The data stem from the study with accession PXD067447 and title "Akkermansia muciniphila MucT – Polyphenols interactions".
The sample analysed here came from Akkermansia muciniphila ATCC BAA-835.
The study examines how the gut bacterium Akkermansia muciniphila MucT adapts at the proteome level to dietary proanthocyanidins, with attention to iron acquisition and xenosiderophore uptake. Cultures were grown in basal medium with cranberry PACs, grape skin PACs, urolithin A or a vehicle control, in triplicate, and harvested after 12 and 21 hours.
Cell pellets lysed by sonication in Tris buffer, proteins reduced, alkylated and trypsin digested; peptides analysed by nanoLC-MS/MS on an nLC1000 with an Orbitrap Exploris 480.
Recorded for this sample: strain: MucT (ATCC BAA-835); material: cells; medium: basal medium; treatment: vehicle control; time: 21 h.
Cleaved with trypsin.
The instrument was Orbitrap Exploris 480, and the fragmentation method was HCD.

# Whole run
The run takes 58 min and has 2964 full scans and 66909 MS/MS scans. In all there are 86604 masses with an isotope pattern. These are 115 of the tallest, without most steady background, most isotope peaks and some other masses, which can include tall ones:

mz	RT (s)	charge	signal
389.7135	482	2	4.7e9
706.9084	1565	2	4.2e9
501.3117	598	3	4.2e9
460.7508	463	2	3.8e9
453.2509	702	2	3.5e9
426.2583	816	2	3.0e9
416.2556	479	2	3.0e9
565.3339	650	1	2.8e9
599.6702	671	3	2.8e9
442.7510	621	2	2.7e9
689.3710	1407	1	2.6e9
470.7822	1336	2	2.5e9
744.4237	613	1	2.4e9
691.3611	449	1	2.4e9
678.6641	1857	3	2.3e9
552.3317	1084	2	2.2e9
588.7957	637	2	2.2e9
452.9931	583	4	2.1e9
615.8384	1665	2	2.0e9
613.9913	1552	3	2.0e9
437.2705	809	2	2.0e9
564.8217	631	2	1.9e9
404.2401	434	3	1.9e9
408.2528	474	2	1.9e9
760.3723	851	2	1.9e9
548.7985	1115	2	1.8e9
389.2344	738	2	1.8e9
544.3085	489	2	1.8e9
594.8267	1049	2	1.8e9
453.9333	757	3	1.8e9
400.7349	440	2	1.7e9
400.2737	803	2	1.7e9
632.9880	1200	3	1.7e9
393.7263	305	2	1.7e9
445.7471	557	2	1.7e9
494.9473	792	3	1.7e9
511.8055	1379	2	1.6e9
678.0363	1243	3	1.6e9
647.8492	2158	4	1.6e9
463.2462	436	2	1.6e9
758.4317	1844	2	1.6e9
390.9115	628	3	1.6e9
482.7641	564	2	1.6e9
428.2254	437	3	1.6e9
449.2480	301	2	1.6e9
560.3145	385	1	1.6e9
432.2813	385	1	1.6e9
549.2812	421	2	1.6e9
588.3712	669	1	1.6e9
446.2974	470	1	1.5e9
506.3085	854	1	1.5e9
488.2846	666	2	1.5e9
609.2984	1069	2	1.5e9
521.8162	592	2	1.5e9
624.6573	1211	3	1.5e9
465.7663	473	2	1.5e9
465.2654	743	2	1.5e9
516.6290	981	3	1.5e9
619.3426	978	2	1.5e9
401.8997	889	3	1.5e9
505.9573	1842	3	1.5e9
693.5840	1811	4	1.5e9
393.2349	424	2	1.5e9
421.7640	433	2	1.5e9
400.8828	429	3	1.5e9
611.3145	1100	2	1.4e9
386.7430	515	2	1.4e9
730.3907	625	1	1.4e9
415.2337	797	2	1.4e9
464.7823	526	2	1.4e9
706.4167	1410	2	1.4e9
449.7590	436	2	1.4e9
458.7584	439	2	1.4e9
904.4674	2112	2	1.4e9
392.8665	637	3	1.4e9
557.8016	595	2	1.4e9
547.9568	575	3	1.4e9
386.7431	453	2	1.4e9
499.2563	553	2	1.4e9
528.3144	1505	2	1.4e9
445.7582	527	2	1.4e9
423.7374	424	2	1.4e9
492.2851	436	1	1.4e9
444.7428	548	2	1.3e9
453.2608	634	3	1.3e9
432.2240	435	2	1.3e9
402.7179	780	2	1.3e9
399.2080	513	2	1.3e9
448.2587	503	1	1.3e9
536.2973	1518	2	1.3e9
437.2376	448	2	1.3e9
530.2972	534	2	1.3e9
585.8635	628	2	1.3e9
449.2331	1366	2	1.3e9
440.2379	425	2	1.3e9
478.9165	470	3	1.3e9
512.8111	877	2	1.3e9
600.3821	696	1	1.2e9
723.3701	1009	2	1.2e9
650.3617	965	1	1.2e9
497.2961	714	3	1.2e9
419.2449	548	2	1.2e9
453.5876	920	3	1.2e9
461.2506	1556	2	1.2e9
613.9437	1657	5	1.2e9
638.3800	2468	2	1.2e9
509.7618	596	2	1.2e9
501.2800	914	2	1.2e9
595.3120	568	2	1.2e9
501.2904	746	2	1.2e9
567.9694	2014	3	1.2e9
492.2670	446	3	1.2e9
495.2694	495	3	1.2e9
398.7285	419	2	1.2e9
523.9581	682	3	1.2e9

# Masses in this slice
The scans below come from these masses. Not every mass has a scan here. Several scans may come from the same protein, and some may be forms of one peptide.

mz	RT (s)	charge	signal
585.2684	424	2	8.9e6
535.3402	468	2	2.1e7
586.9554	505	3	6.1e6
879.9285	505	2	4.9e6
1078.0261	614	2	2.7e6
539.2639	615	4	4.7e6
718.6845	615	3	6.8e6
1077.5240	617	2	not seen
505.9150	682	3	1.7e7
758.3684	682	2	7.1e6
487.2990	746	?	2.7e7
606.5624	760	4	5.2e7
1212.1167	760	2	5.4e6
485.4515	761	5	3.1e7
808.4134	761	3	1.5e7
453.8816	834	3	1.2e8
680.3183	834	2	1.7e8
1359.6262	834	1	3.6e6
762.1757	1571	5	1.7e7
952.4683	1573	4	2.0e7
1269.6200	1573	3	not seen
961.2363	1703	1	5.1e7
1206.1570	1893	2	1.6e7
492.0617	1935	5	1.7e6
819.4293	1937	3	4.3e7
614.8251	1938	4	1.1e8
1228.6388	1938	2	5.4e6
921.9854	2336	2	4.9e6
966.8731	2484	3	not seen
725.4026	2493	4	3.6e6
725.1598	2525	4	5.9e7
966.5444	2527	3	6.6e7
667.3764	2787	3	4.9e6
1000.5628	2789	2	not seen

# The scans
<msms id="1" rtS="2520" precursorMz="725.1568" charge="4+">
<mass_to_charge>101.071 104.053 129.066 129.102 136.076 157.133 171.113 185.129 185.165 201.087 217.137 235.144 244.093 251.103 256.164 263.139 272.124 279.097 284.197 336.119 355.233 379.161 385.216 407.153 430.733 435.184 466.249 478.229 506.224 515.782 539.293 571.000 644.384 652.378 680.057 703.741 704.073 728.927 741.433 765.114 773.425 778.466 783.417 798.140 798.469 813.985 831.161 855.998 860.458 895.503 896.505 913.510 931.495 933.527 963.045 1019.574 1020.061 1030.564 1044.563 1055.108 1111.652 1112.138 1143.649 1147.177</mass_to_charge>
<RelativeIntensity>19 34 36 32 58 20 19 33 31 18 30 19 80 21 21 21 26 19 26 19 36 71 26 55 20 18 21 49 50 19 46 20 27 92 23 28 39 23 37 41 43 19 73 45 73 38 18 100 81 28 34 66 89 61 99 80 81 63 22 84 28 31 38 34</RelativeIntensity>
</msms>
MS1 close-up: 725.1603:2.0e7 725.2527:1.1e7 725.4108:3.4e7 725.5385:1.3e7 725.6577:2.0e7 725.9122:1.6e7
ID: AGDYVVALAIVDPQKTLLVASENGLGKR (99%)
Peak identities: 855.998 is y16^2, 963.045 is y18^2, 931.495 is y9, 1055.108 is y20^2, 860.458 is b9, 244.093 is b3, 1019.574 is b20^2, 798.469 is y15-18^2, 379.161 is a4, 913.510 is y17^2, 1030.564 is y10, 136.076 is immonium Y, 407.153 is b4, 506.224 is b5, 478.229 is a5, 798.140 is y23^3, 773.425 is y7, 765.114 is y22^3, 704.073 is y20^3 13C, 1143.649 is y11, 741.433 is y21^3, 129.066 is b2, 355.233 is VALA internal, 1147.177 is y22^2, 185.129 is AL internal, 1111.652 is y21^2, 703.741 is y20^3, 644.384 is y6, 284.197 is VAL internal, 680.057 is y19^3, 256.164 is ALA internal, 263.139 is YV internal, 251.103 is DY-28 internal, 466.249 is y9^2, 157.133 is AL-28 internal, 571.000 is y16^3, 430.733 is y8^2, 515.782 is y10^2, 171.113 is VA internal, 336.119 is GDY internal, 235.144 is YV-28 internal, 101.071 is a2, 279.097 is DY internal, 831.161 is y24^3, 435.184 is GDYV internal

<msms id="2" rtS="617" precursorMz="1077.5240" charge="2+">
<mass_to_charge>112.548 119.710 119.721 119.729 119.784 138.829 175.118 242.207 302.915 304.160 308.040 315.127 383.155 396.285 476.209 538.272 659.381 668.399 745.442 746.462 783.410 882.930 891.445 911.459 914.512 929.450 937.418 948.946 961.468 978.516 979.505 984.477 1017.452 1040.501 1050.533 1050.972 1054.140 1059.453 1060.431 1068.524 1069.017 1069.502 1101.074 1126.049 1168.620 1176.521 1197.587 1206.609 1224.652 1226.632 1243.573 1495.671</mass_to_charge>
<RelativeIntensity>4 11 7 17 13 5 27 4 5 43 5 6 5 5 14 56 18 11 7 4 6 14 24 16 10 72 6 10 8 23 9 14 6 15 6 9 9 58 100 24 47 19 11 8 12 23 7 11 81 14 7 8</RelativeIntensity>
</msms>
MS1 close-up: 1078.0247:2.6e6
ID: SVADQQEEVKEHDQKIDR (90%)
Peak identities: 1069.017 is parent-17^2, 175.118 is y1, 891.445 is y14^2, 1068.524 is parent-18^2, 659.381 is y5, 911.459 is y7, 1040.501 is y8, 984.477 is y16^2, 882.930 is y14-17^2, 1168.620 is y9, 948.946 is y15^2, 1495.671 is b13, 1243.573 is b11, 315.127 is ADQ internal

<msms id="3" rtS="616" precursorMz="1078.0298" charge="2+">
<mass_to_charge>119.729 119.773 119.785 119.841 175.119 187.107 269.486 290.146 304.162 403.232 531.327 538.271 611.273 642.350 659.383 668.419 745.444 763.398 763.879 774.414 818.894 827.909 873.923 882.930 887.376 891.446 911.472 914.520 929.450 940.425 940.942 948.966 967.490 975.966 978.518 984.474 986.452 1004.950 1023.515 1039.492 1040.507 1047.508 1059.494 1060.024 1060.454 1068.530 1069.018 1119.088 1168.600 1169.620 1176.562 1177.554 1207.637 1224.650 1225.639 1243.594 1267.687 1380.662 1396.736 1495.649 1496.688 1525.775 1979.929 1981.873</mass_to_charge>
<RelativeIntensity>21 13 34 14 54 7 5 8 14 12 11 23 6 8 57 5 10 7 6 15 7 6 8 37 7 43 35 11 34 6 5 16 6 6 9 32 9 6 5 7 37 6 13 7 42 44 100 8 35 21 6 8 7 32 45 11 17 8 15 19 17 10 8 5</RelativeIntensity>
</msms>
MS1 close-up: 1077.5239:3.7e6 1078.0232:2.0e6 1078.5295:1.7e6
ID: SVADQQEEVKEHDQKIDR via the M+1 peak (99%)
Peak identities: 1069.018 is parent-17^2, 659.383 is y5, 175.119 is y1, 1068.530 is parent-18^2, 891.446 is y14^2, 882.930 is y14-17^2, 1040.507 is y8, 911.472 is y7, 1168.600 is y9, 984.474 is y16^2, 1495.649 is b13, 1267.687 is y10, 948.966 is y15^2, 1396.736 is y11, 774.414 is y6, 403.232 is y3, 1243.594 is b11, 531.327 is y4, 1525.775 is y12, 986.452 is b9, 642.350 is y5-17, 1979.929 is b17, 1380.662 is b12, 290.146 is y2, 187.107 is b2, 818.894 is y13-17^2, 763.398 is y12^2, 887.376 is b8, 975.966 is y16-17^2, 940.425 is y15-17^2, 611.273 is b6-18

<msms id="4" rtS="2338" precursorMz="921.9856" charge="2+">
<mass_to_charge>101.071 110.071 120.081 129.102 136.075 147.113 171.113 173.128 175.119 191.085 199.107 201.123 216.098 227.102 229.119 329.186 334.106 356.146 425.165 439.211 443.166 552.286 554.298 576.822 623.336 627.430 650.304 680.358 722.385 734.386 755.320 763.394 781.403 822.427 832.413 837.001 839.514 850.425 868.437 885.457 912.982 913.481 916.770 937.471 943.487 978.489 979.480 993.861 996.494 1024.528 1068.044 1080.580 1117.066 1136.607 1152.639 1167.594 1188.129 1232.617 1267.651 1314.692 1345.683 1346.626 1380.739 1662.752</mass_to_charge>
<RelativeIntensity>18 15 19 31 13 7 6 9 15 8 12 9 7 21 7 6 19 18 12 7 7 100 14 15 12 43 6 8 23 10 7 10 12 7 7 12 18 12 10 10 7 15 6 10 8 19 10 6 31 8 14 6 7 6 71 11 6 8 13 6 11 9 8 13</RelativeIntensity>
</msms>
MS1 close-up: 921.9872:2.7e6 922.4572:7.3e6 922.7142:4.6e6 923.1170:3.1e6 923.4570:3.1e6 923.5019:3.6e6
ID: SIQAELEQAERELAQK (90%)
Peak identities: 129.102 is y1-18, 722.385 is y12^2, 101.071 is immonium Q, 913.481 is parent-17^2, 173.128 is a2, 201.123 is b2, 912.982 is parent-18^2, 147.113 is y1, 329.186 is b3, 1314.692 is y11
Apparently also in the isolation window: LGMHLAGTSQPEESISYFDEILDPSEPDPVRKK/4 at m/z 922.21, with 171.113 is b2, 439.211 is b4, 623.336 is b6, 627.430 is y5, 680.358 is b7, 781.403 is b8, 839.514 is y7, 868.437 is b9, 996.494 is b10, 1152.639 is y10

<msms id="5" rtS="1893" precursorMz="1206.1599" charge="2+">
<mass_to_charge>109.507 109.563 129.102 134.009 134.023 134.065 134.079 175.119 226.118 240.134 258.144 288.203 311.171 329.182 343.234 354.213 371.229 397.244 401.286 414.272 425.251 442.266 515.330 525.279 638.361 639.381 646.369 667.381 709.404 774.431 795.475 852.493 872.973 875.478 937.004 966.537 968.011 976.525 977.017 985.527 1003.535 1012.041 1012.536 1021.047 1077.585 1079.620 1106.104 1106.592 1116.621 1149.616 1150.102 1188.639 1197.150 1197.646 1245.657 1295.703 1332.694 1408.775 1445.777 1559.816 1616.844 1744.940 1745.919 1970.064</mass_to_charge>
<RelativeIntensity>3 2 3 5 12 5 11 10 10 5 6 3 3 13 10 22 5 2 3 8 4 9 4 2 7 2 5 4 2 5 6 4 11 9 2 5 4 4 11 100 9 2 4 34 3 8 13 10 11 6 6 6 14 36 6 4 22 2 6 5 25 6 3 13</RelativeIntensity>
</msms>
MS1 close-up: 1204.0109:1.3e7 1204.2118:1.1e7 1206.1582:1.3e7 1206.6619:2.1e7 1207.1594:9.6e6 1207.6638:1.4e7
ID: LSGIAPQKGNISELQTQMNLIR (99%)
Peak identities: 985.527 is y17^2, 1197.646 is parent-17^2, 1021.047 is y18^2, 1616.844 is y14, 1332.694 is y11, 354.213 is PQK internal, 1197.150 is parent-18^2, 329.182 is SGIA internal, 1970.064 is y17, 1106.104 is y20^2, 977.017 is y17-17^2, 872.973 is y15^2, 1116.621 is y9, 226.118 is PQ internal, 175.119 is y1, 343.234 is a4, 875.478 is y7, 442.266 is b5, 1003.535 is y8, 1079.620 is b11, 414.272 is a5, 638.361 is PQKGNI internal, 1445.777 is y12, 258.144 is b3, 1149.616 is y21^2, 1744.940 is y15, 1245.657 is y10, 795.475 is b8, 646.369 is y5, 240.134 is b3-18, 774.431 is y6, 1559.816 is y13, 371.229 is b4, 966.537 is b10, 425.251 is APQK internal, 976.525 is y17-18^2, 667.381 is b7, 515.330 is y4, 852.493 is b9, 1012.536 is y18-17^2, 1295.703 is b13, 1077.585 is y19^2, 401.286 is y3, 288.203 is y2, 1012.041 is y18-18^2, 937.004 is y16^2, 1408.775 is b14, 525.279 is PQKGN internal, 639.381 is a7

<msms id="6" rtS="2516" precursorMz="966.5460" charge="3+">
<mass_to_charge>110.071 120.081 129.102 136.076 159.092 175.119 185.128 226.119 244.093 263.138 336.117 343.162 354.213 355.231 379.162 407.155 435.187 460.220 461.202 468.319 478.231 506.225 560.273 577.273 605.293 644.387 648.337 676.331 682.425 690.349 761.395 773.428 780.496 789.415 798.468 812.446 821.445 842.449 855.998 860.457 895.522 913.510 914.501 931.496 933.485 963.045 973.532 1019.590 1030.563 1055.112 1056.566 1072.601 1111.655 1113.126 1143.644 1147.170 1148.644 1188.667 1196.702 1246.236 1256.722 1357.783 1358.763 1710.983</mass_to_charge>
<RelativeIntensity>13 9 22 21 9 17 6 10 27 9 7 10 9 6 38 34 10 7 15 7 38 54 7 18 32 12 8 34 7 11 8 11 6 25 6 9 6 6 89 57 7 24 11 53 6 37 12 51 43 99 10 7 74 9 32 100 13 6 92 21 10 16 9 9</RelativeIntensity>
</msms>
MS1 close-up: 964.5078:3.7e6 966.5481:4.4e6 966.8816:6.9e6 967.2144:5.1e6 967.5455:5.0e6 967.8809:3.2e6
Same neutral mass as scan 1, at another charge and at about the same time. Recurring here: scan 1's y10, y11, y16^2, y17^2, y18^2, y20^2, y21^2 and y22^2.
ID: AGDYVVALAIVDPQKTLLVASENGLGKR (99%)
Peak identities: 1147.170 is y22^2, 1055.112 is y20^2, 1196.702 is y23^2, 855.998 is y16^2, 1111.655 is y21^2, 860.457 is b9, 506.225 is b5, 931.496 is y9, 1019.590 is b20^2, 1030.563 is y10, 379.162 is a4, 478.231 is a5, 963.045 is y18^2, 407.155 is b4, 676.331 is b7, 605.293 is b6, 1143.644 is y11, 244.093 is b3, 789.415 is b8, 913.510 is y17^2, 136.076 is immonium Y, 1246.236 is y24^2, 175.119 is y1, 1357.783 is y13, 644.387 is y6, 973.532 is b10, 773.428 is y7, 435.187 is GDYV internal, 226.119 is PQ internal, 1256.722 is y12, 1710.983 is y16, 263.138 is YV internal, 812.446 is b16-18^2, 354.213 is PQK internal, 648.337 is a7, 1072.601 is b11, 336.117 is GDY internal, 842.449 is b9-18, 185.128 is AL internal, 798.468 is y15-18^2, 821.445 is b16^2

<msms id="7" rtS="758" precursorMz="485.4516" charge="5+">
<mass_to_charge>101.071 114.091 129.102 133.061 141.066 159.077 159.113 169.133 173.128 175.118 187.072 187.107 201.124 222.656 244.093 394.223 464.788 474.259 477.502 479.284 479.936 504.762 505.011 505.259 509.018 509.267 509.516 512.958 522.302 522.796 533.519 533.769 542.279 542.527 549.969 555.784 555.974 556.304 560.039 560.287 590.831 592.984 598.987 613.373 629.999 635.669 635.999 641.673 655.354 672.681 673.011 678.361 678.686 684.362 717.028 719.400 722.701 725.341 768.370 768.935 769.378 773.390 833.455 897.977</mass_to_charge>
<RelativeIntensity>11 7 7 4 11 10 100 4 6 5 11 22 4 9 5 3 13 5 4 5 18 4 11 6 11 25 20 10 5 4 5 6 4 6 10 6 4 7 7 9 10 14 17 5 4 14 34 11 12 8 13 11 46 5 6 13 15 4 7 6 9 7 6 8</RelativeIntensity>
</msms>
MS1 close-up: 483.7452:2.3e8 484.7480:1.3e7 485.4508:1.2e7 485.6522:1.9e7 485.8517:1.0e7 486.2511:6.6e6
ID: SVADQQEEVKEHDQKIDRLR (99%)
Peak identities: 159.113 is a2, 187.107 is b2, 479.936 is y11^3, 598.987 is y14^3, 722.701 is y17^3, 464.788 is y7^2, 719.400 is y11^2, 655.354 is y10^2, 101.071 is immonium Q, 187.072 is AD internal, 641.673 is y15^3, 590.831 is y9^2, 512.958 is y12^3, 159.077 is AD-28 internal, 222.656 is y3^2, 897.977 is y14^2, 556.304 is y13^3 13C, 833.455 is y13^2, 768.935 is y12^2, 684.362 is y16^3, 522.302 is y8^2, 244.093 is DQ internal, 175.118 is y1, 555.974 is y13^3, 394.223 is y9^3

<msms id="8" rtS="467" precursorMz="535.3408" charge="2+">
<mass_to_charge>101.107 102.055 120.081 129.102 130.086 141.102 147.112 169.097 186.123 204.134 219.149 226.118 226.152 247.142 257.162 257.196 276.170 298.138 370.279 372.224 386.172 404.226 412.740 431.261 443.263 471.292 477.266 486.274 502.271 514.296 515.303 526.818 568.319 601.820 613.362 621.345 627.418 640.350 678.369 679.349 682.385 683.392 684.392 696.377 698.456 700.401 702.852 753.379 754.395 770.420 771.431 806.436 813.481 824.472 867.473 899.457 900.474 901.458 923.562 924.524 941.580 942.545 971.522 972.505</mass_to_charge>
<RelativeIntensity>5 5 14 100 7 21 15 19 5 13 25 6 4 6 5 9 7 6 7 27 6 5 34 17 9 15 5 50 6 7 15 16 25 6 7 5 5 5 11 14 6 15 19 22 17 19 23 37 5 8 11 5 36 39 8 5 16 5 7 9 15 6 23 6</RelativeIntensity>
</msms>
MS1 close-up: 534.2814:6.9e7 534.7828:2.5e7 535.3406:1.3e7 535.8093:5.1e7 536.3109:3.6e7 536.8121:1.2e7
ID: KKLSGIAPQK (99%)
Peak identities: 129.102 is y1-18, 813.481 is y8, 372.224 is y3, 700.401 is y7, 698.456 is b7, 526.818 is parent-17^2, 941.580 is y9, 471.292 is y9^2, 147.112 is y1, 443.263 is y4, 257.196 is b2, 130.086 is y1-17, 370.279 is b3, 923.562 is b9, 613.362 is y6, 682.385 is y7-18, 627.418 is b6, 257.162 is y2-18, 101.107 is a1

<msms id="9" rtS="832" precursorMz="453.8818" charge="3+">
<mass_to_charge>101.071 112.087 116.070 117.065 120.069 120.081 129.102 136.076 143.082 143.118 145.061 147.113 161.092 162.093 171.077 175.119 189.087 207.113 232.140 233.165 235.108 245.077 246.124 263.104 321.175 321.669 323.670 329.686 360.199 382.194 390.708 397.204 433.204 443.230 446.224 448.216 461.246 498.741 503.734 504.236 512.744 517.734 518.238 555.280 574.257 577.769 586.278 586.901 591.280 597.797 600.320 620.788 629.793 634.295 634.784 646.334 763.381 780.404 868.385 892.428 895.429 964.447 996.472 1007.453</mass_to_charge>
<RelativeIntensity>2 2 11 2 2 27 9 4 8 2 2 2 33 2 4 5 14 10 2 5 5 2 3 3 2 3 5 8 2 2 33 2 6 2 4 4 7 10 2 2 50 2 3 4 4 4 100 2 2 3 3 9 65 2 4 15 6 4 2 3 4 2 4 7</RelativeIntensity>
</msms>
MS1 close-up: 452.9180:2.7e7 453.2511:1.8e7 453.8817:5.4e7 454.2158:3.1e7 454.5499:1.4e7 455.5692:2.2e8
ID: TSFDEYRTQGR (99%)
Peak identities: 586.278 is y9^2, 629.793 is y10^2, 512.744 is y8^2, 390.708 is y6^2, 161.092 is a2, 120.081 is immonium F, 189.087 is b2, 207.113 is SF-28 internal, 620.788 is y10-18^2, 1007.453 is y8-17, 461.246 is y4, 763.381 is y6-17, 175.119 is y1, 235.108 is SF internal, 446.224 is y7-18^2, 136.076 is immonium Y, 577.769 is y9-17^2, 171.077 is b2-18, 780.404 is y6, 600.320 is y5-17, 892.428 is y7-17, 263.104 is FD internal, 504.236 is y8-18^2 13C, 232.140 is y2, 360.199 is y3, 382.194 is y6-17^2, 101.071 is immonium Q, 503.734 is y8-18^2, 112.087 is immonium R-17, 245.077 is DE internal, 443.230 is y4-18, 162.093 is a2 13C

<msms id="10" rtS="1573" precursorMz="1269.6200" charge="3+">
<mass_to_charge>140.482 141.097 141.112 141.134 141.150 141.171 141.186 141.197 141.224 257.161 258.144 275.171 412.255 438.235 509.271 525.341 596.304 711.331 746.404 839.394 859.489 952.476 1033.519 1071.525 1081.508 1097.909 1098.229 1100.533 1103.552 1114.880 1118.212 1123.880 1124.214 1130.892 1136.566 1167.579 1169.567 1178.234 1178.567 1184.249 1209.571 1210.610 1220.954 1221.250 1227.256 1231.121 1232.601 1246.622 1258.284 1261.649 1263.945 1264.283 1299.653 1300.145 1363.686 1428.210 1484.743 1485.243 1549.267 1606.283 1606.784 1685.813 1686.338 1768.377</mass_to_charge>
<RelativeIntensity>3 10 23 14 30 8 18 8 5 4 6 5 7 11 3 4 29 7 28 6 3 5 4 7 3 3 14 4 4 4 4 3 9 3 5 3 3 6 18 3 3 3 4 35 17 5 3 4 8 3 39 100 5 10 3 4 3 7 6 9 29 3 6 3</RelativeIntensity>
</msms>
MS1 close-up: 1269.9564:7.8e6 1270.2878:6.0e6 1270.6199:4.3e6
ID: AAEEDIERFQQAYLQQKRQQHQEIQDSAYQK (90%)
Peak identities: 1264.283 is parent-17^3 13C, 1263.945 is parent-17^3, 596.304 is y5, 1606.784 is b26^2 13C, 438.235 is y3, 1300.145 is b21^2 13C, 1606.283 is b26^2, 711.331 is y6, 1485.243 is b24^2 13C, 258.144 is y2-17, 839.394 is y7, 952.476 is y8, 275.171 is y2, 1299.653 is b21^2, 1231.121 is b20^2, 1428.210 is b23^2, 257.161 is y2-18, 509.271 is y4, 1768.377 is y28^2, 1484.743 is b24^2, 1209.571 is y10, 1081.508 is y9, 1363.686 is b22^2

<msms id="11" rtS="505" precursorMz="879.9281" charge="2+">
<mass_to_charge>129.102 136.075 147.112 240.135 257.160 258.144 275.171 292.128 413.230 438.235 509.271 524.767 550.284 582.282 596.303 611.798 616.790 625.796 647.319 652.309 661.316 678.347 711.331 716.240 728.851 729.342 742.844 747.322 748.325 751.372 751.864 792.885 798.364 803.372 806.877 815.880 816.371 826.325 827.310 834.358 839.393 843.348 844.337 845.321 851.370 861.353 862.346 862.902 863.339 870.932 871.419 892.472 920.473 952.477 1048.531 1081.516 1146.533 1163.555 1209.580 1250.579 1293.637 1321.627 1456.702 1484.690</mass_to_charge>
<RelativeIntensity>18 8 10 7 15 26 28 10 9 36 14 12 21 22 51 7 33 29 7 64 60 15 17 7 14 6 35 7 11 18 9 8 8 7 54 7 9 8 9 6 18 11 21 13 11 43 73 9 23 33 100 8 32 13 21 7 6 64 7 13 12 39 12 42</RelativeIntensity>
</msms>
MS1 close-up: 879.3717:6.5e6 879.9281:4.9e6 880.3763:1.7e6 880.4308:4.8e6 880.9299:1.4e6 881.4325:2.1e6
Compared with scan 10, the neutral mass is about 2048.00 Da lighter. Shared peaks include that scan's y3, y4, y5, y6, y7, y8, y9 and y10. Moved by the same mass, divided by the ion's charge: that scan's b26^2 to 582.282 (b9^2 here).
ID: RQQHQEIQDSAYQK (99%)
Peak identities: 871.419 is parent-17^2, 652.309 is b11-18^2, 1163.555 is b9, 661.316 is b11^2, 806.877 is b13^2, 596.303 is y5, 1484.690 is b12, 1321.627 is b11, 438.235 is y3, 742.844 is b12^2, 616.790 is b10-18^2, 870.932 is parent-18^2, 920.473 is b7, 625.796 is b10^2, 275.171 is y2, 258.144 is y2-17, 582.282 is b9^2, 1048.531 is b8, 550.284 is b4, 129.102 is y1-18, 839.393 is y7, 711.331 is y6, 257.160 is y2-18, 678.347 is b5, 509.271 is y4, 728.851 is y12-18^2, 1250.579 is b10, 952.477 is y8, 1293.637 is a11, 524.767 is b8^2, 1456.702 is a12, 292.128 is YQ internal, 147.112 is y1, 413.230 is b3, 136.075 is immonium Y, 798.364 is b13-17^2, 892.472 is a7, 1081.516 is y9, 1209.580 is y10, 729.342 is y12-17^2, 1146.533 is b9-17

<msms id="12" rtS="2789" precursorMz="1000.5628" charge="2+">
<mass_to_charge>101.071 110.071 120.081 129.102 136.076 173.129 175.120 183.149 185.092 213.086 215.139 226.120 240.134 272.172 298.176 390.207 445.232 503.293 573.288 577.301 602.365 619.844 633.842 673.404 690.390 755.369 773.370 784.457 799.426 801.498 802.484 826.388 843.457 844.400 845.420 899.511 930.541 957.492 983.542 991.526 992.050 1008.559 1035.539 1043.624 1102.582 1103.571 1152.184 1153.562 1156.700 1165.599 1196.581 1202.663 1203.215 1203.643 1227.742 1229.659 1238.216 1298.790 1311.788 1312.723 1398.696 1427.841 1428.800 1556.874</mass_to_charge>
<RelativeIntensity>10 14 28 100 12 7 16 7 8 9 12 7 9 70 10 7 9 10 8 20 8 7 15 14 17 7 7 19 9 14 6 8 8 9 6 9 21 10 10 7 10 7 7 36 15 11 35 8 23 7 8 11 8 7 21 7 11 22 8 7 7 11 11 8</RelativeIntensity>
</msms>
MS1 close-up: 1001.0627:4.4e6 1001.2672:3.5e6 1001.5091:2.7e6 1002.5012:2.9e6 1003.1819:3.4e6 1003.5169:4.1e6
ID: TTLEQEAAILEKAVIQSR (90%)
Peak identities: 1043.624 is y9, 1156.700 is y10, 1298.790 is y12, 930.541 is y8, 1227.742 is y11, 784.457 is y7-17, 175.120 is y1, 673.404 is y6, 801.498 is y7, 1427.841 is y13, 298.176 is b3-18, 992.050 is parent-17^2, 957.492 is b9, 503.293 is y4, 101.071 is immonium Q, 844.400 is b8, 899.511 is y16^2, 445.232 is b4, 185.092 is b2-18, 602.365 is y5, 826.388 is b8-18, 573.288 is b5, 755.369 is b7-18, 390.207 is y3, 773.370 is b7

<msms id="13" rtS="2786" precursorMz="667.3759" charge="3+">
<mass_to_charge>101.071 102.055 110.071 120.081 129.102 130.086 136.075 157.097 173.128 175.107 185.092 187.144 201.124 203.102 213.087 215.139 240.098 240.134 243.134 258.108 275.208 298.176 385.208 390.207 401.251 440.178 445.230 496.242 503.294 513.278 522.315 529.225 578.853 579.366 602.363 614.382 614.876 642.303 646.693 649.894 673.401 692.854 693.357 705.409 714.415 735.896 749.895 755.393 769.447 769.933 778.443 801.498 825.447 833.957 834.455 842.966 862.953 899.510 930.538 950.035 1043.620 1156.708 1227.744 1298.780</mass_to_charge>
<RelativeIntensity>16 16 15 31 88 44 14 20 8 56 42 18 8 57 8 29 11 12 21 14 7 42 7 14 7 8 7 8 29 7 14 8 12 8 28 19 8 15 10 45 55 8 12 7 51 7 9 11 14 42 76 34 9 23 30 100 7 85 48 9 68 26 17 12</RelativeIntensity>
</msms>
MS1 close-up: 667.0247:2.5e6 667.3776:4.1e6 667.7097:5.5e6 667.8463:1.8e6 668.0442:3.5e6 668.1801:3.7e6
The same neutral mass as scan 12, at another charge and at about the same time. Recurring here: scan 12's y6, y7, y8, y9, y10, y11, y12 and y16^2.
ID: TTLEQEAAILEKAVIQSR (99%)
Peak identities: 842.966 is y15^2, 899.510 is y16^2, 778.443 is y14^2, 1043.620 is y9, 203.102 is b2, 175.107 is a2, 673.401 is y6, 714.415 is y13^2, 930.538 is y8, 649.894 is y12^2, 298.176 is b3-18, 769.933 is y14-17^2, 185.092 is b2-18, 801.498 is y7, 834.455 is y15-17^2, 215.139 is TL internal, 503.294 is y4, 602.363 is y5, 1156.708 is y10, 833.957 is y15-18^2, 243.134 is LE internal, 614.382 is y11^2, 187.144 is TL-28 internal, 1227.744 is y11, 101.071 is immonium Q, 102.055 is immonium E, 769.447 is y14-18^2, 390.207 is y3, 258.108 is EQ internal, 522.315 is y9^2, 578.853 is y10^2, 1298.780 is y12, 240.098 is EQ-18 internal, 950.035 is y17^2, 401.251 is y7^2, 385.208 is EAAI internal, 705.409 is y13-18^2, 445.230 is b4

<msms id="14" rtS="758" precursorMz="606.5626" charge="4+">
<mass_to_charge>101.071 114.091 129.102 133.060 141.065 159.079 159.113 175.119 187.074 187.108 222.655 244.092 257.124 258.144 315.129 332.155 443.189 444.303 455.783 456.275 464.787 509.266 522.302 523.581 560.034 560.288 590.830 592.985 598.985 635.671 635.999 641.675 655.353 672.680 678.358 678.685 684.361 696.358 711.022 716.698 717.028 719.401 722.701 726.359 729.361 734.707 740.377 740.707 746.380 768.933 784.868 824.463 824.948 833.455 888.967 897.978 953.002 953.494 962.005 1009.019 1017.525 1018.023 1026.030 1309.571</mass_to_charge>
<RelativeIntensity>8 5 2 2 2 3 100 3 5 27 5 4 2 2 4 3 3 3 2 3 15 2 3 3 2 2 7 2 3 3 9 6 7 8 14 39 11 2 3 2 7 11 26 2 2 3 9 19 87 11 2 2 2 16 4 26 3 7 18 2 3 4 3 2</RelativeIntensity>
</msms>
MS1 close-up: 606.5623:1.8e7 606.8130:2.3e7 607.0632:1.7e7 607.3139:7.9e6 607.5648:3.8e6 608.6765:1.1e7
The same neutral mass as scan 7, at another charge and at about the same time. Recurring here: that scan's y11^2, y12^2, y13^2, y14^2, y14^3, y15^3, y16^3 and y17^3.
ID: SVADQQEEVKEHDQKIDRLR (99%)
Peak identities: 159.113 is a2, 746.380 is y18^3, 187.108 is b2, 897.978 is y14^2, 722.701 is y17^3, 962.005 is y15^2, 833.455 is y13^2, 464.787 is y7^2, 768.933 is y12^2, 684.361 is y16^3, 719.401 is y11^2, 101.071 is immonium Q, 590.830 is y9^2, 953.494 is y15-17^2, 655.353 is y10^2, 641.675 is y15^3, 222.655 is y3^2, 315.129 is ADQ internal, 1018.023 is y16-17^2 13C, 888.967 is y14-18^2, 244.092 is DQ internal, 444.303 is y3, 1026.030 is y16^2, 953.002 is y15-18^2, 522.302 is y8^2, 443.189 is ADQQ internal, 175.119 is y1, 1017.525 is y16-17^2, 456.275 is y7-17^2, 598.985 is y14^3, 560.034 is y18^4, 560.288 is y18^4 13C, 824.948 is y13-17^2, 455.783 is y7-18^2, 257.124 is QQ internal, 258.144 is b3

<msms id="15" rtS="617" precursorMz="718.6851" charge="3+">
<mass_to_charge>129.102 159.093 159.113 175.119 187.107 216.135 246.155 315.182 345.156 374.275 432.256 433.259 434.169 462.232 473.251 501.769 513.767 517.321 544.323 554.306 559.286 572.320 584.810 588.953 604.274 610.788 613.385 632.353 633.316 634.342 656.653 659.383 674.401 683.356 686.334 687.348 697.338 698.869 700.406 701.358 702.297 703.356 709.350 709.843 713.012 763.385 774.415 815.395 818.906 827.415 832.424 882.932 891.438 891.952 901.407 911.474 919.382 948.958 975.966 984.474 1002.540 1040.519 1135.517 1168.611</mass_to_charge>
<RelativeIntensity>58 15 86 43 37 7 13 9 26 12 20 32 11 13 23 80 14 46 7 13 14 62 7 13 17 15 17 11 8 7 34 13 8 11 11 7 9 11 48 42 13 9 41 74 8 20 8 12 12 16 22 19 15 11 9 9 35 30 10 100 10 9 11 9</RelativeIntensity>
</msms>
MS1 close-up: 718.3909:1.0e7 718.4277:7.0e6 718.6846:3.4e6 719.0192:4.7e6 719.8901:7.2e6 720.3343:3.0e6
The same neutral mass as scan 2, at another charge and at about the same time. Shared peaks include scan 2's y1, y5, y7, y8, y9, y14^2, y15^2 and y16^2.
ID: SVADQQEEVKEHDQKIDR (99%)
Peak identities: 984.474 is y16^2, 159.113 is a2, 175.119 is y1, 187.107 is b2, 656.653 is y16^3, 948.958 is y15^2, 763.385 is y12^2, 882.932 is y14-17^2, 827.415 is y13^2, 891.438 is y14^2, 659.383 is y5, 818.906 is y13-17^2, 698.869 is y11^2, 975.966 is y16-17^2, 911.474 is y7, 1168.611 is y9, 1040.519 is y8, 774.415 is y6, 713.012 is parent-17^3, 634.342 is y10^2, 584.810 is y9^2

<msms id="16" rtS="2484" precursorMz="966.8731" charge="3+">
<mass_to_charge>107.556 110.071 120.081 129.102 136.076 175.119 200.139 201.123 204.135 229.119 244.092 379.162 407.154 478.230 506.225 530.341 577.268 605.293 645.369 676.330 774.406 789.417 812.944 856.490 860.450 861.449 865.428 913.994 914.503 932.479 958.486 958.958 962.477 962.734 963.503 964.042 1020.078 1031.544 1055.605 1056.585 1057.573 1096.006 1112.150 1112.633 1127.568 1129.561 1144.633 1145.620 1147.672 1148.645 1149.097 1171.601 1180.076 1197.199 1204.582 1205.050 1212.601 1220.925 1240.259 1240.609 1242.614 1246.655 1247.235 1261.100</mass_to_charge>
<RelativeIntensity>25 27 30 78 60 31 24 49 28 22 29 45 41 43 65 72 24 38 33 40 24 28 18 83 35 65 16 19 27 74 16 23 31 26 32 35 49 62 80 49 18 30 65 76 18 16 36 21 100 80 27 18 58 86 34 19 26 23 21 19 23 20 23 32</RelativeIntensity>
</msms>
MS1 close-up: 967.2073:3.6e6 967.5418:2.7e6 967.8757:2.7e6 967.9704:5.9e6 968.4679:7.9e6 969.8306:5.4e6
Compared with scan 6, this peptide measures about 0.98 Da heavier. Recurring here: that scan's b3, b4, b5, b6, b7, b8, b9 and y1. Moved by the same mass: scan 6's y6 to 645.369, y7 to 774.406, y9 to 932.479, y10 to 1031.544, y11 to 1144.633.
ID: AGDYVVALAIVDPQKTLLVASEN(deam)GLGKR (99%)
Peak identities: 1197.199 is y23^2, 856.490 is y16^2, 1055.605 is y20^2, 932.479 is y9, 530.341 is y5, 506.225 is b5, 1112.150 is y21^2, 861.449 is y8, 1031.544 is y10, 136.076 is immonium Y, 1020.078 is y19^2, 379.162 is a4, 478.230 is a5, 407.154 is b4, 676.330 is b7, 605.293 is b6, 1144.633 is y11, 860.450 is b9, 645.369 is y6, 175.119 is y1, 244.092 is b3, 789.417 is b8, 914.503 is y17^2 13C, 774.406 is y7, 913.994 is y17^2

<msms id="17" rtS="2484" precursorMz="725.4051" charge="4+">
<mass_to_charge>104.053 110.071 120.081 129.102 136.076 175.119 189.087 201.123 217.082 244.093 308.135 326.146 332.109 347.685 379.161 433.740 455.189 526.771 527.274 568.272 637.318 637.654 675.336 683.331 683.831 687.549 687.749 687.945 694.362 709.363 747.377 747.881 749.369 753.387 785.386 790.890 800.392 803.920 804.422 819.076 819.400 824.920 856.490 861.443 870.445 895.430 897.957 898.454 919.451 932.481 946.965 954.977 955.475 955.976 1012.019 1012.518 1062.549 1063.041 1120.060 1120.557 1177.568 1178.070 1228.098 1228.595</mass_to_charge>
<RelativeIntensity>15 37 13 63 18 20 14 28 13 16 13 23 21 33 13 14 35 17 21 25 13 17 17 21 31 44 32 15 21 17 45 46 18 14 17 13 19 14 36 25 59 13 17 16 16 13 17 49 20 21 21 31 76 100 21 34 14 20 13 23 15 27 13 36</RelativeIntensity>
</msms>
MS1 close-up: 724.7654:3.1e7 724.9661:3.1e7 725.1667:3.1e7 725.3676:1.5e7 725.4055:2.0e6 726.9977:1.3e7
ID: AGDYVVALAIVDPQKTLLVASEN(deam)GLGKR (50%) / something unlisted (50%)
Peak identities: 932.481 is y9, 175.119 is y1, 136.076 is immonium Y, 856.490 is y16^2, 244.093 is b3, 861.443 is y8

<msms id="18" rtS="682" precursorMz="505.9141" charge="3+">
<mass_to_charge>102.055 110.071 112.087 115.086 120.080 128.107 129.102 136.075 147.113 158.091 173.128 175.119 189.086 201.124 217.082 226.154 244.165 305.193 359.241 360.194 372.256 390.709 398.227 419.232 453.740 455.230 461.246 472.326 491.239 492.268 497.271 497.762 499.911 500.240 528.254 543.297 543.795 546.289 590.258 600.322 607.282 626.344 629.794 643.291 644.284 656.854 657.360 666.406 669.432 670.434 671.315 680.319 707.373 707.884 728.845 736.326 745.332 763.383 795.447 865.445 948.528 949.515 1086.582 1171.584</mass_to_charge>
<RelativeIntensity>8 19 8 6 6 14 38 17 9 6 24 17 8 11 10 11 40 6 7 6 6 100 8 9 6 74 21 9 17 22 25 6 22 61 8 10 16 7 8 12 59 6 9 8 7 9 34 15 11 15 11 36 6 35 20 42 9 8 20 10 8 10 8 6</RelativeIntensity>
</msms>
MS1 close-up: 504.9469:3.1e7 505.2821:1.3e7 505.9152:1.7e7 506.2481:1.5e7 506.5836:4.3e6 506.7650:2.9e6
Against scan 9, this peptide measures about 156.10 Da heavier. Shared peaks include that scan's y1, y4, y6^2 and y10^2.
ID: RTSFDEYRTQGR (99%)
Peak identities: 390.709 is y6^2, 455.230 is y7^2, 500.240 is parent-17^3, 607.282 is b5, 736.326 is b6, 680.319 is y11^2, 499.911 is parent-18^3, 461.246 is y4, 175.119 is y1, 136.075 is immonium Y, 600.322 is y5-17, 671.315 is b11^2, 629.794 is y10^2, 189.086 is TS internal, 102.055 is immonium E, 528.254 is b8^2, 590.258 is b5-17, 112.087 is immonium R-17, 763.383 is y6-17, 158.091 is y1-17, 120.080 is immonium F

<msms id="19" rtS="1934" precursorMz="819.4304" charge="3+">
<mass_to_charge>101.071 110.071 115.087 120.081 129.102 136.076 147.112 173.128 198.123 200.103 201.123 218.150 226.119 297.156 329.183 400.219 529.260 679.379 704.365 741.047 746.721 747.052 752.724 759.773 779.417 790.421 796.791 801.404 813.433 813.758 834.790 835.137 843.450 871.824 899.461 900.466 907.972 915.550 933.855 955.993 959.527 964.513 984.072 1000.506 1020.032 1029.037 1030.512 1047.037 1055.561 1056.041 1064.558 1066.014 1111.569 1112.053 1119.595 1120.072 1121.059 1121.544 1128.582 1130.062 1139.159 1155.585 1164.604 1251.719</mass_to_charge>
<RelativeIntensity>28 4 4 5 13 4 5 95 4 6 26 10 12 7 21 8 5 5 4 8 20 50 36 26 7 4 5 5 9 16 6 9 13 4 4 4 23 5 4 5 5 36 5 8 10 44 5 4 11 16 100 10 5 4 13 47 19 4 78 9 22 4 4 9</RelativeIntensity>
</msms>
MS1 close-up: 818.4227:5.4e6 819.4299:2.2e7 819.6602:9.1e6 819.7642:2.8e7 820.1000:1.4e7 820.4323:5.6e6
Against scan 4, this peptide measures about 613.31 Da heavier. Shared peaks include that scan's b2, b3 and y1. Moved by the same mass, divided by the ion's charge: scan 4's y12^2 to 1029.037 (y17^2 here).
ID: SIQAELEQAERELAQKREEAK (99%)
Peak identities: 1064.558 is y18^2, 173.128 is a2, 1128.582 is y19^2, 1120.072 is b19^2, 1029.037 is y17^2, 752.724 is y19^3, 964.513 is y16^2, 101.071 is immonium Q, 201.123 is b2, 907.972 is y15^2, 329.183 is b3, 813.758 is parent-17^3, 1056.041 is y18-17^2, 129.102 is y1-18, 843.450 is y14^2, 1055.561 is b18^2, 218.150 is y2, 1020.032 is y17-18^2, 813.433 is parent-18^3, 400.219 is b4, 779.417 is y13^2, 200.103 is QA internal, 955.993 is y16-17^2, 959.527 is y8, 529.260 is b5, 1111.569 is b19-17^2, 679.379 is y11^2, 147.112 is y1, 790.421 is y20^3, 1155.585 is b20^2, 1047.037 is b18-17^2

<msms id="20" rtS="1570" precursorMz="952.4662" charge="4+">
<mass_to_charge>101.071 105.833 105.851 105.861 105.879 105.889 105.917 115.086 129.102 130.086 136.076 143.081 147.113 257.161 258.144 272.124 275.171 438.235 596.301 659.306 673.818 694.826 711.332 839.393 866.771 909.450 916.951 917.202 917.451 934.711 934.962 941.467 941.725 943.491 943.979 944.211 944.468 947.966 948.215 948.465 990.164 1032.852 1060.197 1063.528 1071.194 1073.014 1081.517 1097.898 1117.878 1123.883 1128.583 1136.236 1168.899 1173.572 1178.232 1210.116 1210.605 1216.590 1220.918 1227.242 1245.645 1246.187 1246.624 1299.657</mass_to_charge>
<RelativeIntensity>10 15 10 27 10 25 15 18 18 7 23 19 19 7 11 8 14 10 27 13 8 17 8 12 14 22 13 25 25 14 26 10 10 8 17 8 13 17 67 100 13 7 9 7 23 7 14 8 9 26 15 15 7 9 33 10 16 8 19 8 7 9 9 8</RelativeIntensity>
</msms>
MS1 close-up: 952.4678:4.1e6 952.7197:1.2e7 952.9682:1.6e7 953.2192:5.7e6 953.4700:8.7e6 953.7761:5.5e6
Same neutral mass as scan 10, at another charge and at about the same time. Shared peaks include scan 10's b21^2, y2, y3, y5, y6, y7 and y9.
ID: AAEEDIERFQQAYLQQKRQQHQEIQDSAYQK (99%)
Peak identities: 948.465 is parent-17^4 13C, 948.215 is parent-17^4, 1178.232 is b29^3, 596.301 is y5, 1123.883 is b28^3, 934.962 is y15-18^2, 917.202 is y29^4 13C, 917.451 is y29^4 13C2, 1071.194 is b26^3, 136.076 is immonium Y, 909.450 is b22^3, 143.081 is b2, 147.113 is y1, 1220.918 is b30^3, 129.102 is y1-18, 115.086 is a2, 947.966 is parent-18^4, 943.979 is y15^2, 694.826 is b12^2, 1128.583 is y18^2, 1136.236 is y27^3, 866.771 is b21^3, 934.711 is y30^4, 1081.517 is y9, 275.171 is y2, 659.306 is b11^2, 916.951 is y29^4, 990.164 is b24^3, 839.393 is y7, 258.144 is y2-17, 438.235 is y3, 1210.116 is y19^2, 101.071 is immonium Q, 1060.197 is y25^3, 1299.657 is b21^2, 673.818 is y11^2, 1097.898 is y26^3, 272.124 is b3, 711.332 is y6, 130.086 is y1-17, 1032.852 is b25^3, 1063.528 is y17-17^2, 257.161 is y2-18, 1245.645 is y20^2

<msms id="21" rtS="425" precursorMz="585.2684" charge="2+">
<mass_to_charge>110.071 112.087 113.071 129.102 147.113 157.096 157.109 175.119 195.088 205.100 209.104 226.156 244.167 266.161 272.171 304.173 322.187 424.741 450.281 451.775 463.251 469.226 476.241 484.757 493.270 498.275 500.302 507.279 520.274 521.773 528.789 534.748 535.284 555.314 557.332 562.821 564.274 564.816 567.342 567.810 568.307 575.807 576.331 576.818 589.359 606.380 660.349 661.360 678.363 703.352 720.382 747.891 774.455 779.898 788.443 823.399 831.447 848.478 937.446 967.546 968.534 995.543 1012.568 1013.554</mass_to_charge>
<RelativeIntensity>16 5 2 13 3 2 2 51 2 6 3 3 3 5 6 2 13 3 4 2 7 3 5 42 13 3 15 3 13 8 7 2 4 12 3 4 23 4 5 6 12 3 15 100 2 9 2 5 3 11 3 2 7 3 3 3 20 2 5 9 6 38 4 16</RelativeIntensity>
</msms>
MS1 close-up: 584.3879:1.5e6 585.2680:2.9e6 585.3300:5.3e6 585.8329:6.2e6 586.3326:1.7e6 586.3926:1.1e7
ID: TMNC(pam)TDKTGK (30%) / something unlisted (70%)
Peak identities: 129.102 is y1-18, 205.100 is a2, 937.446 is y8, 823.399 is y7, 147.113 is y1, 469.226 is y8^2, 534.748 is y9^2

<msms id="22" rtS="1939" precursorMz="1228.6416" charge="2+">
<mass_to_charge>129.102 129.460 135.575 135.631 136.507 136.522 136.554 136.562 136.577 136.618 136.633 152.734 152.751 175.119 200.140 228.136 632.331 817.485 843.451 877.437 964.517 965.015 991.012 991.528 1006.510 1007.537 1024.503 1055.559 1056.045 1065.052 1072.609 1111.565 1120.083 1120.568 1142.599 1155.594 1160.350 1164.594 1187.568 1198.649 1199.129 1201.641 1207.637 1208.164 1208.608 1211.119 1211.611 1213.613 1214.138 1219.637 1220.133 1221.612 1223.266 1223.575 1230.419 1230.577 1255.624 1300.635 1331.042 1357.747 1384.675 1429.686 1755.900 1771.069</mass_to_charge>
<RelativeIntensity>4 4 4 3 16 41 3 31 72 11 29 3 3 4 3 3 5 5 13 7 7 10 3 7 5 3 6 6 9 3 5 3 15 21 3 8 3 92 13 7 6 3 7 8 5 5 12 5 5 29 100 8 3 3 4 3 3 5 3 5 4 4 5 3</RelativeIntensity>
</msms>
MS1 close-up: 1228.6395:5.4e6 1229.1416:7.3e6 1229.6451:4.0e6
The same neutral mass as scan 19, in a different charge state and at about the same time. Recurring here: scan 19's b18^2, b19^2, b20^2, y14^2 and y16^2.
ID: SIQAELEQAERELAQKREEAK (99%)
Peak identities: 1220.133 is parent-17^2, 1219.637 is parent-18^2, 1120.083 is b19^2, 843.451 is y14^2, 965.015 is y16^2 13C, 1056.045 is y18-17^2, 1155.594 is b20^2, 964.517 is y16^2, 1055.559 is b18^2, 632.331 is y5, 1072.609 is y9, 1357.747 is y11, 1384.675 is b12, 129.102 is y1-18, 991.012 is b17^2, 200.140 is y2-18, 1255.624 is b11, 1111.565 is b19-17^2, 1201.641 is y10

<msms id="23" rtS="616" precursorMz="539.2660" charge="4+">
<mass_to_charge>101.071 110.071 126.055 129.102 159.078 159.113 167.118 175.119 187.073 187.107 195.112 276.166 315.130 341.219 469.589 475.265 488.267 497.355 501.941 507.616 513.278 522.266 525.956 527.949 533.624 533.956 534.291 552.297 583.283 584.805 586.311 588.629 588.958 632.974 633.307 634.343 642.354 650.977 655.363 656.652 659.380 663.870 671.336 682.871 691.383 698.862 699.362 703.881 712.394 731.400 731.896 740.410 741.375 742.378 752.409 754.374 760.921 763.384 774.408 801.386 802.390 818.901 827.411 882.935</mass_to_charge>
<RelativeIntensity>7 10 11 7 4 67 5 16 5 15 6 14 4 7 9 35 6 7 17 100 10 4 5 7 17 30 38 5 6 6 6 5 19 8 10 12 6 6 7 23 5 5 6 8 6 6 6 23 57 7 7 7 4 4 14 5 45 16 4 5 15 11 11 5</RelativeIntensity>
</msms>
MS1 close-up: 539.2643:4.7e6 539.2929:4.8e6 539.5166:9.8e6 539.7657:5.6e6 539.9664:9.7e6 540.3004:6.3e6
Same neutral mass as scan 15, at another charge and at about the same time. The peaks in common include scan 15's y5, y6, y9^2, y10^2, y11^2, y12^2, y13^2 and y16^3.
ID: SVADQQEEVKEHDQKIDR (99%)
Peak identities: 159.113 is a2, 656.652 is y16^3, 175.119 is y1, 763.384 is y12^2, 187.107 is b2, 634.343 is y10^2, 818.901 is y13-17^2, 827.411 is y13^2, 633.307 is y15^3 13C, 110.071 is immonium H, 632.974 is y15^3, 101.071 is immonium Q, 642.354 is y5-17, 584.805 is y9^2, 699.362 is y11^2 13C, 698.862 is y11^2, 754.374 is y12-18^2, 659.380 is y5, 882.935 is y14-17^2, 774.408 is y6, 315.130 is ADQ internal

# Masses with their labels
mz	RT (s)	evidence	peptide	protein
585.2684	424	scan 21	TMNC(pam)TDKTGK (only a guess)	DNA topoisomerase (ATP-hydrolyzing) (B2URM6), if the peptide is right
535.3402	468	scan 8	KKLSGIAPQK	Chromosome partition protein Smc (B2UQ08)
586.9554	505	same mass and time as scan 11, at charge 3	RQQHQEIQDSAYQK	Chromosome partition protein Smc (B2UQ08)
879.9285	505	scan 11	RQQHQEIQDSAYQK	Chromosome partition protein Smc (B2UQ08)
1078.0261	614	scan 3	SVADQQEEVKEHDQKIDR via the M+1 peak	Chromosome partition protein Smc (B2UQ08)
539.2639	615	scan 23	SVADQQEEVKEHDQKIDR	Chromosome partition protein Smc (B2UQ08)
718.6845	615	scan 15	SVADQQEEVKEHDQKIDR	Chromosome partition protein Smc (B2UQ08)
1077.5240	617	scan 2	SVADQQEEVKEHDQKIDR	Chromosome partition protein Smc (B2UQ08)
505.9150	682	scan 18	RTSFDEYRTQGR	DNA topoisomerase (ATP-hydrolyzing) (B2URM6)
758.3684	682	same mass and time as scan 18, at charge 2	RTSFDEYRTQGR	DNA topoisomerase (ATP-hydrolyzing) (B2URM6)
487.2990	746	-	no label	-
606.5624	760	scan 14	SVADQQEEVKEHDQKIDRLR	Chromosome partition protein Smc (B2UQ08)
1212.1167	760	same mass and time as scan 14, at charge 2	SVADQQEEVKEHDQKIDRLR	Chromosome partition protein Smc (B2UQ08)
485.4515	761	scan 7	SVADQQEEVKEHDQKIDRLR	Chromosome partition protein Smc (B2UQ08)
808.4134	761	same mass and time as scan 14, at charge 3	SVADQQEEVKEHDQKIDRLR	Chromosome partition protein Smc (B2UQ08)
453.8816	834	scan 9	TSFDEYRTQGR	DNA topoisomerase (ATP-hydrolyzing) (B2URM6)
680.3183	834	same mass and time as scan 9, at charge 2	TSFDEYRTQGR	DNA topoisomerase (ATP-hydrolyzing) (B2URM6)
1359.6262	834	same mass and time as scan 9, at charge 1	TSFDEYRTQGR	DNA topoisomerase (ATP-hydrolyzing) (B2URM6)
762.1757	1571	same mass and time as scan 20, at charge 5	AAEEDIERFQQAYLQQKRQQHQEIQDSAYQK	Chromosome partition protein Smc (B2UQ08)
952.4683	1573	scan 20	AAEEDIERFQQAYLQQKRQQHQEIQDSAYQK	Chromosome partition protein Smc (B2UQ08)
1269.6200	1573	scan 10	AAEEDIERFQQAYLQQKRQQHQEIQDSAYQK	Chromosome partition protein Smc (B2UQ08)
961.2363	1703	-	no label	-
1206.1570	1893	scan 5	LSGIAPQKGNISELQTQMNLIR	Chromosome partition protein Smc (B2UQ08)
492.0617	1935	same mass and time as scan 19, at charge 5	SIQAELEQAERELAQKREEAK	Chromosome partition protein Smc (B2UQ08)
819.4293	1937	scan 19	SIQAELEQAERELAQKREEAK	Chromosome partition protein Smc (B2UQ08)
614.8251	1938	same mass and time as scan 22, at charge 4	SIQAELEQAERELAQKREEAK	Chromosome partition protein Smc (B2UQ08)
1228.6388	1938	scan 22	SIQAELEQAERELAQKREEAK	Chromosome partition protein Smc (B2UQ08)
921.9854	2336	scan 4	SIQAELEQAERELAQK	Chromosome partition protein Smc (B2UQ08)
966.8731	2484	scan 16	AGDYVVALAIVDPQKTLLVASEN(deam)GLGKR	DNA topoisomerase (ATP-hydrolyzing) (B2URM6)
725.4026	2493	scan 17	AGDYVVALAIVDPQKTLLVASEN(deam)GLGKR (only a guess)	DNA topoisomerase (ATP-hydrolyzing) (B2URM6), if the peptide is right
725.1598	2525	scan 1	AGDYVVALAIVDPQKTLLVASENGLGKR	DNA topoisomerase (ATP-hydrolyzing) (B2URM6)
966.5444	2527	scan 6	AGDYVVALAIVDPQKTLLVASENGLGKR	DNA topoisomerase (ATP-hydrolyzing) (B2URM6)
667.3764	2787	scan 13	TTLEQEAAILEKAVIQSR	Chromosome partition protein Smc (B2UQ08)
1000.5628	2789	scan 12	TTLEQEAAILEKAVIQSR	Chromosome partition protein Smc (B2UQ08)

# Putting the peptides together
- Scans 1, 6, 9, 16 and 18: 3 peptides of DNA topoisomerase (ATP-hydrolyzing) (Amuc_1286, B2URM6). These scans cover residues 731-769 of its 873 residues. Scans 17 and 21 may belong here too.
- Scans 2, 3, 4, 5, 7, 8, 10, 11, 12, 13, 14, 15, 19, 20, 22 and 23: 9 peptides of Chromosome partition protein Smc (Amuc_0706, B2UQ08). These scans cover residues 36-53, 65-115, 152-172 and 175-198 of its 349 residues.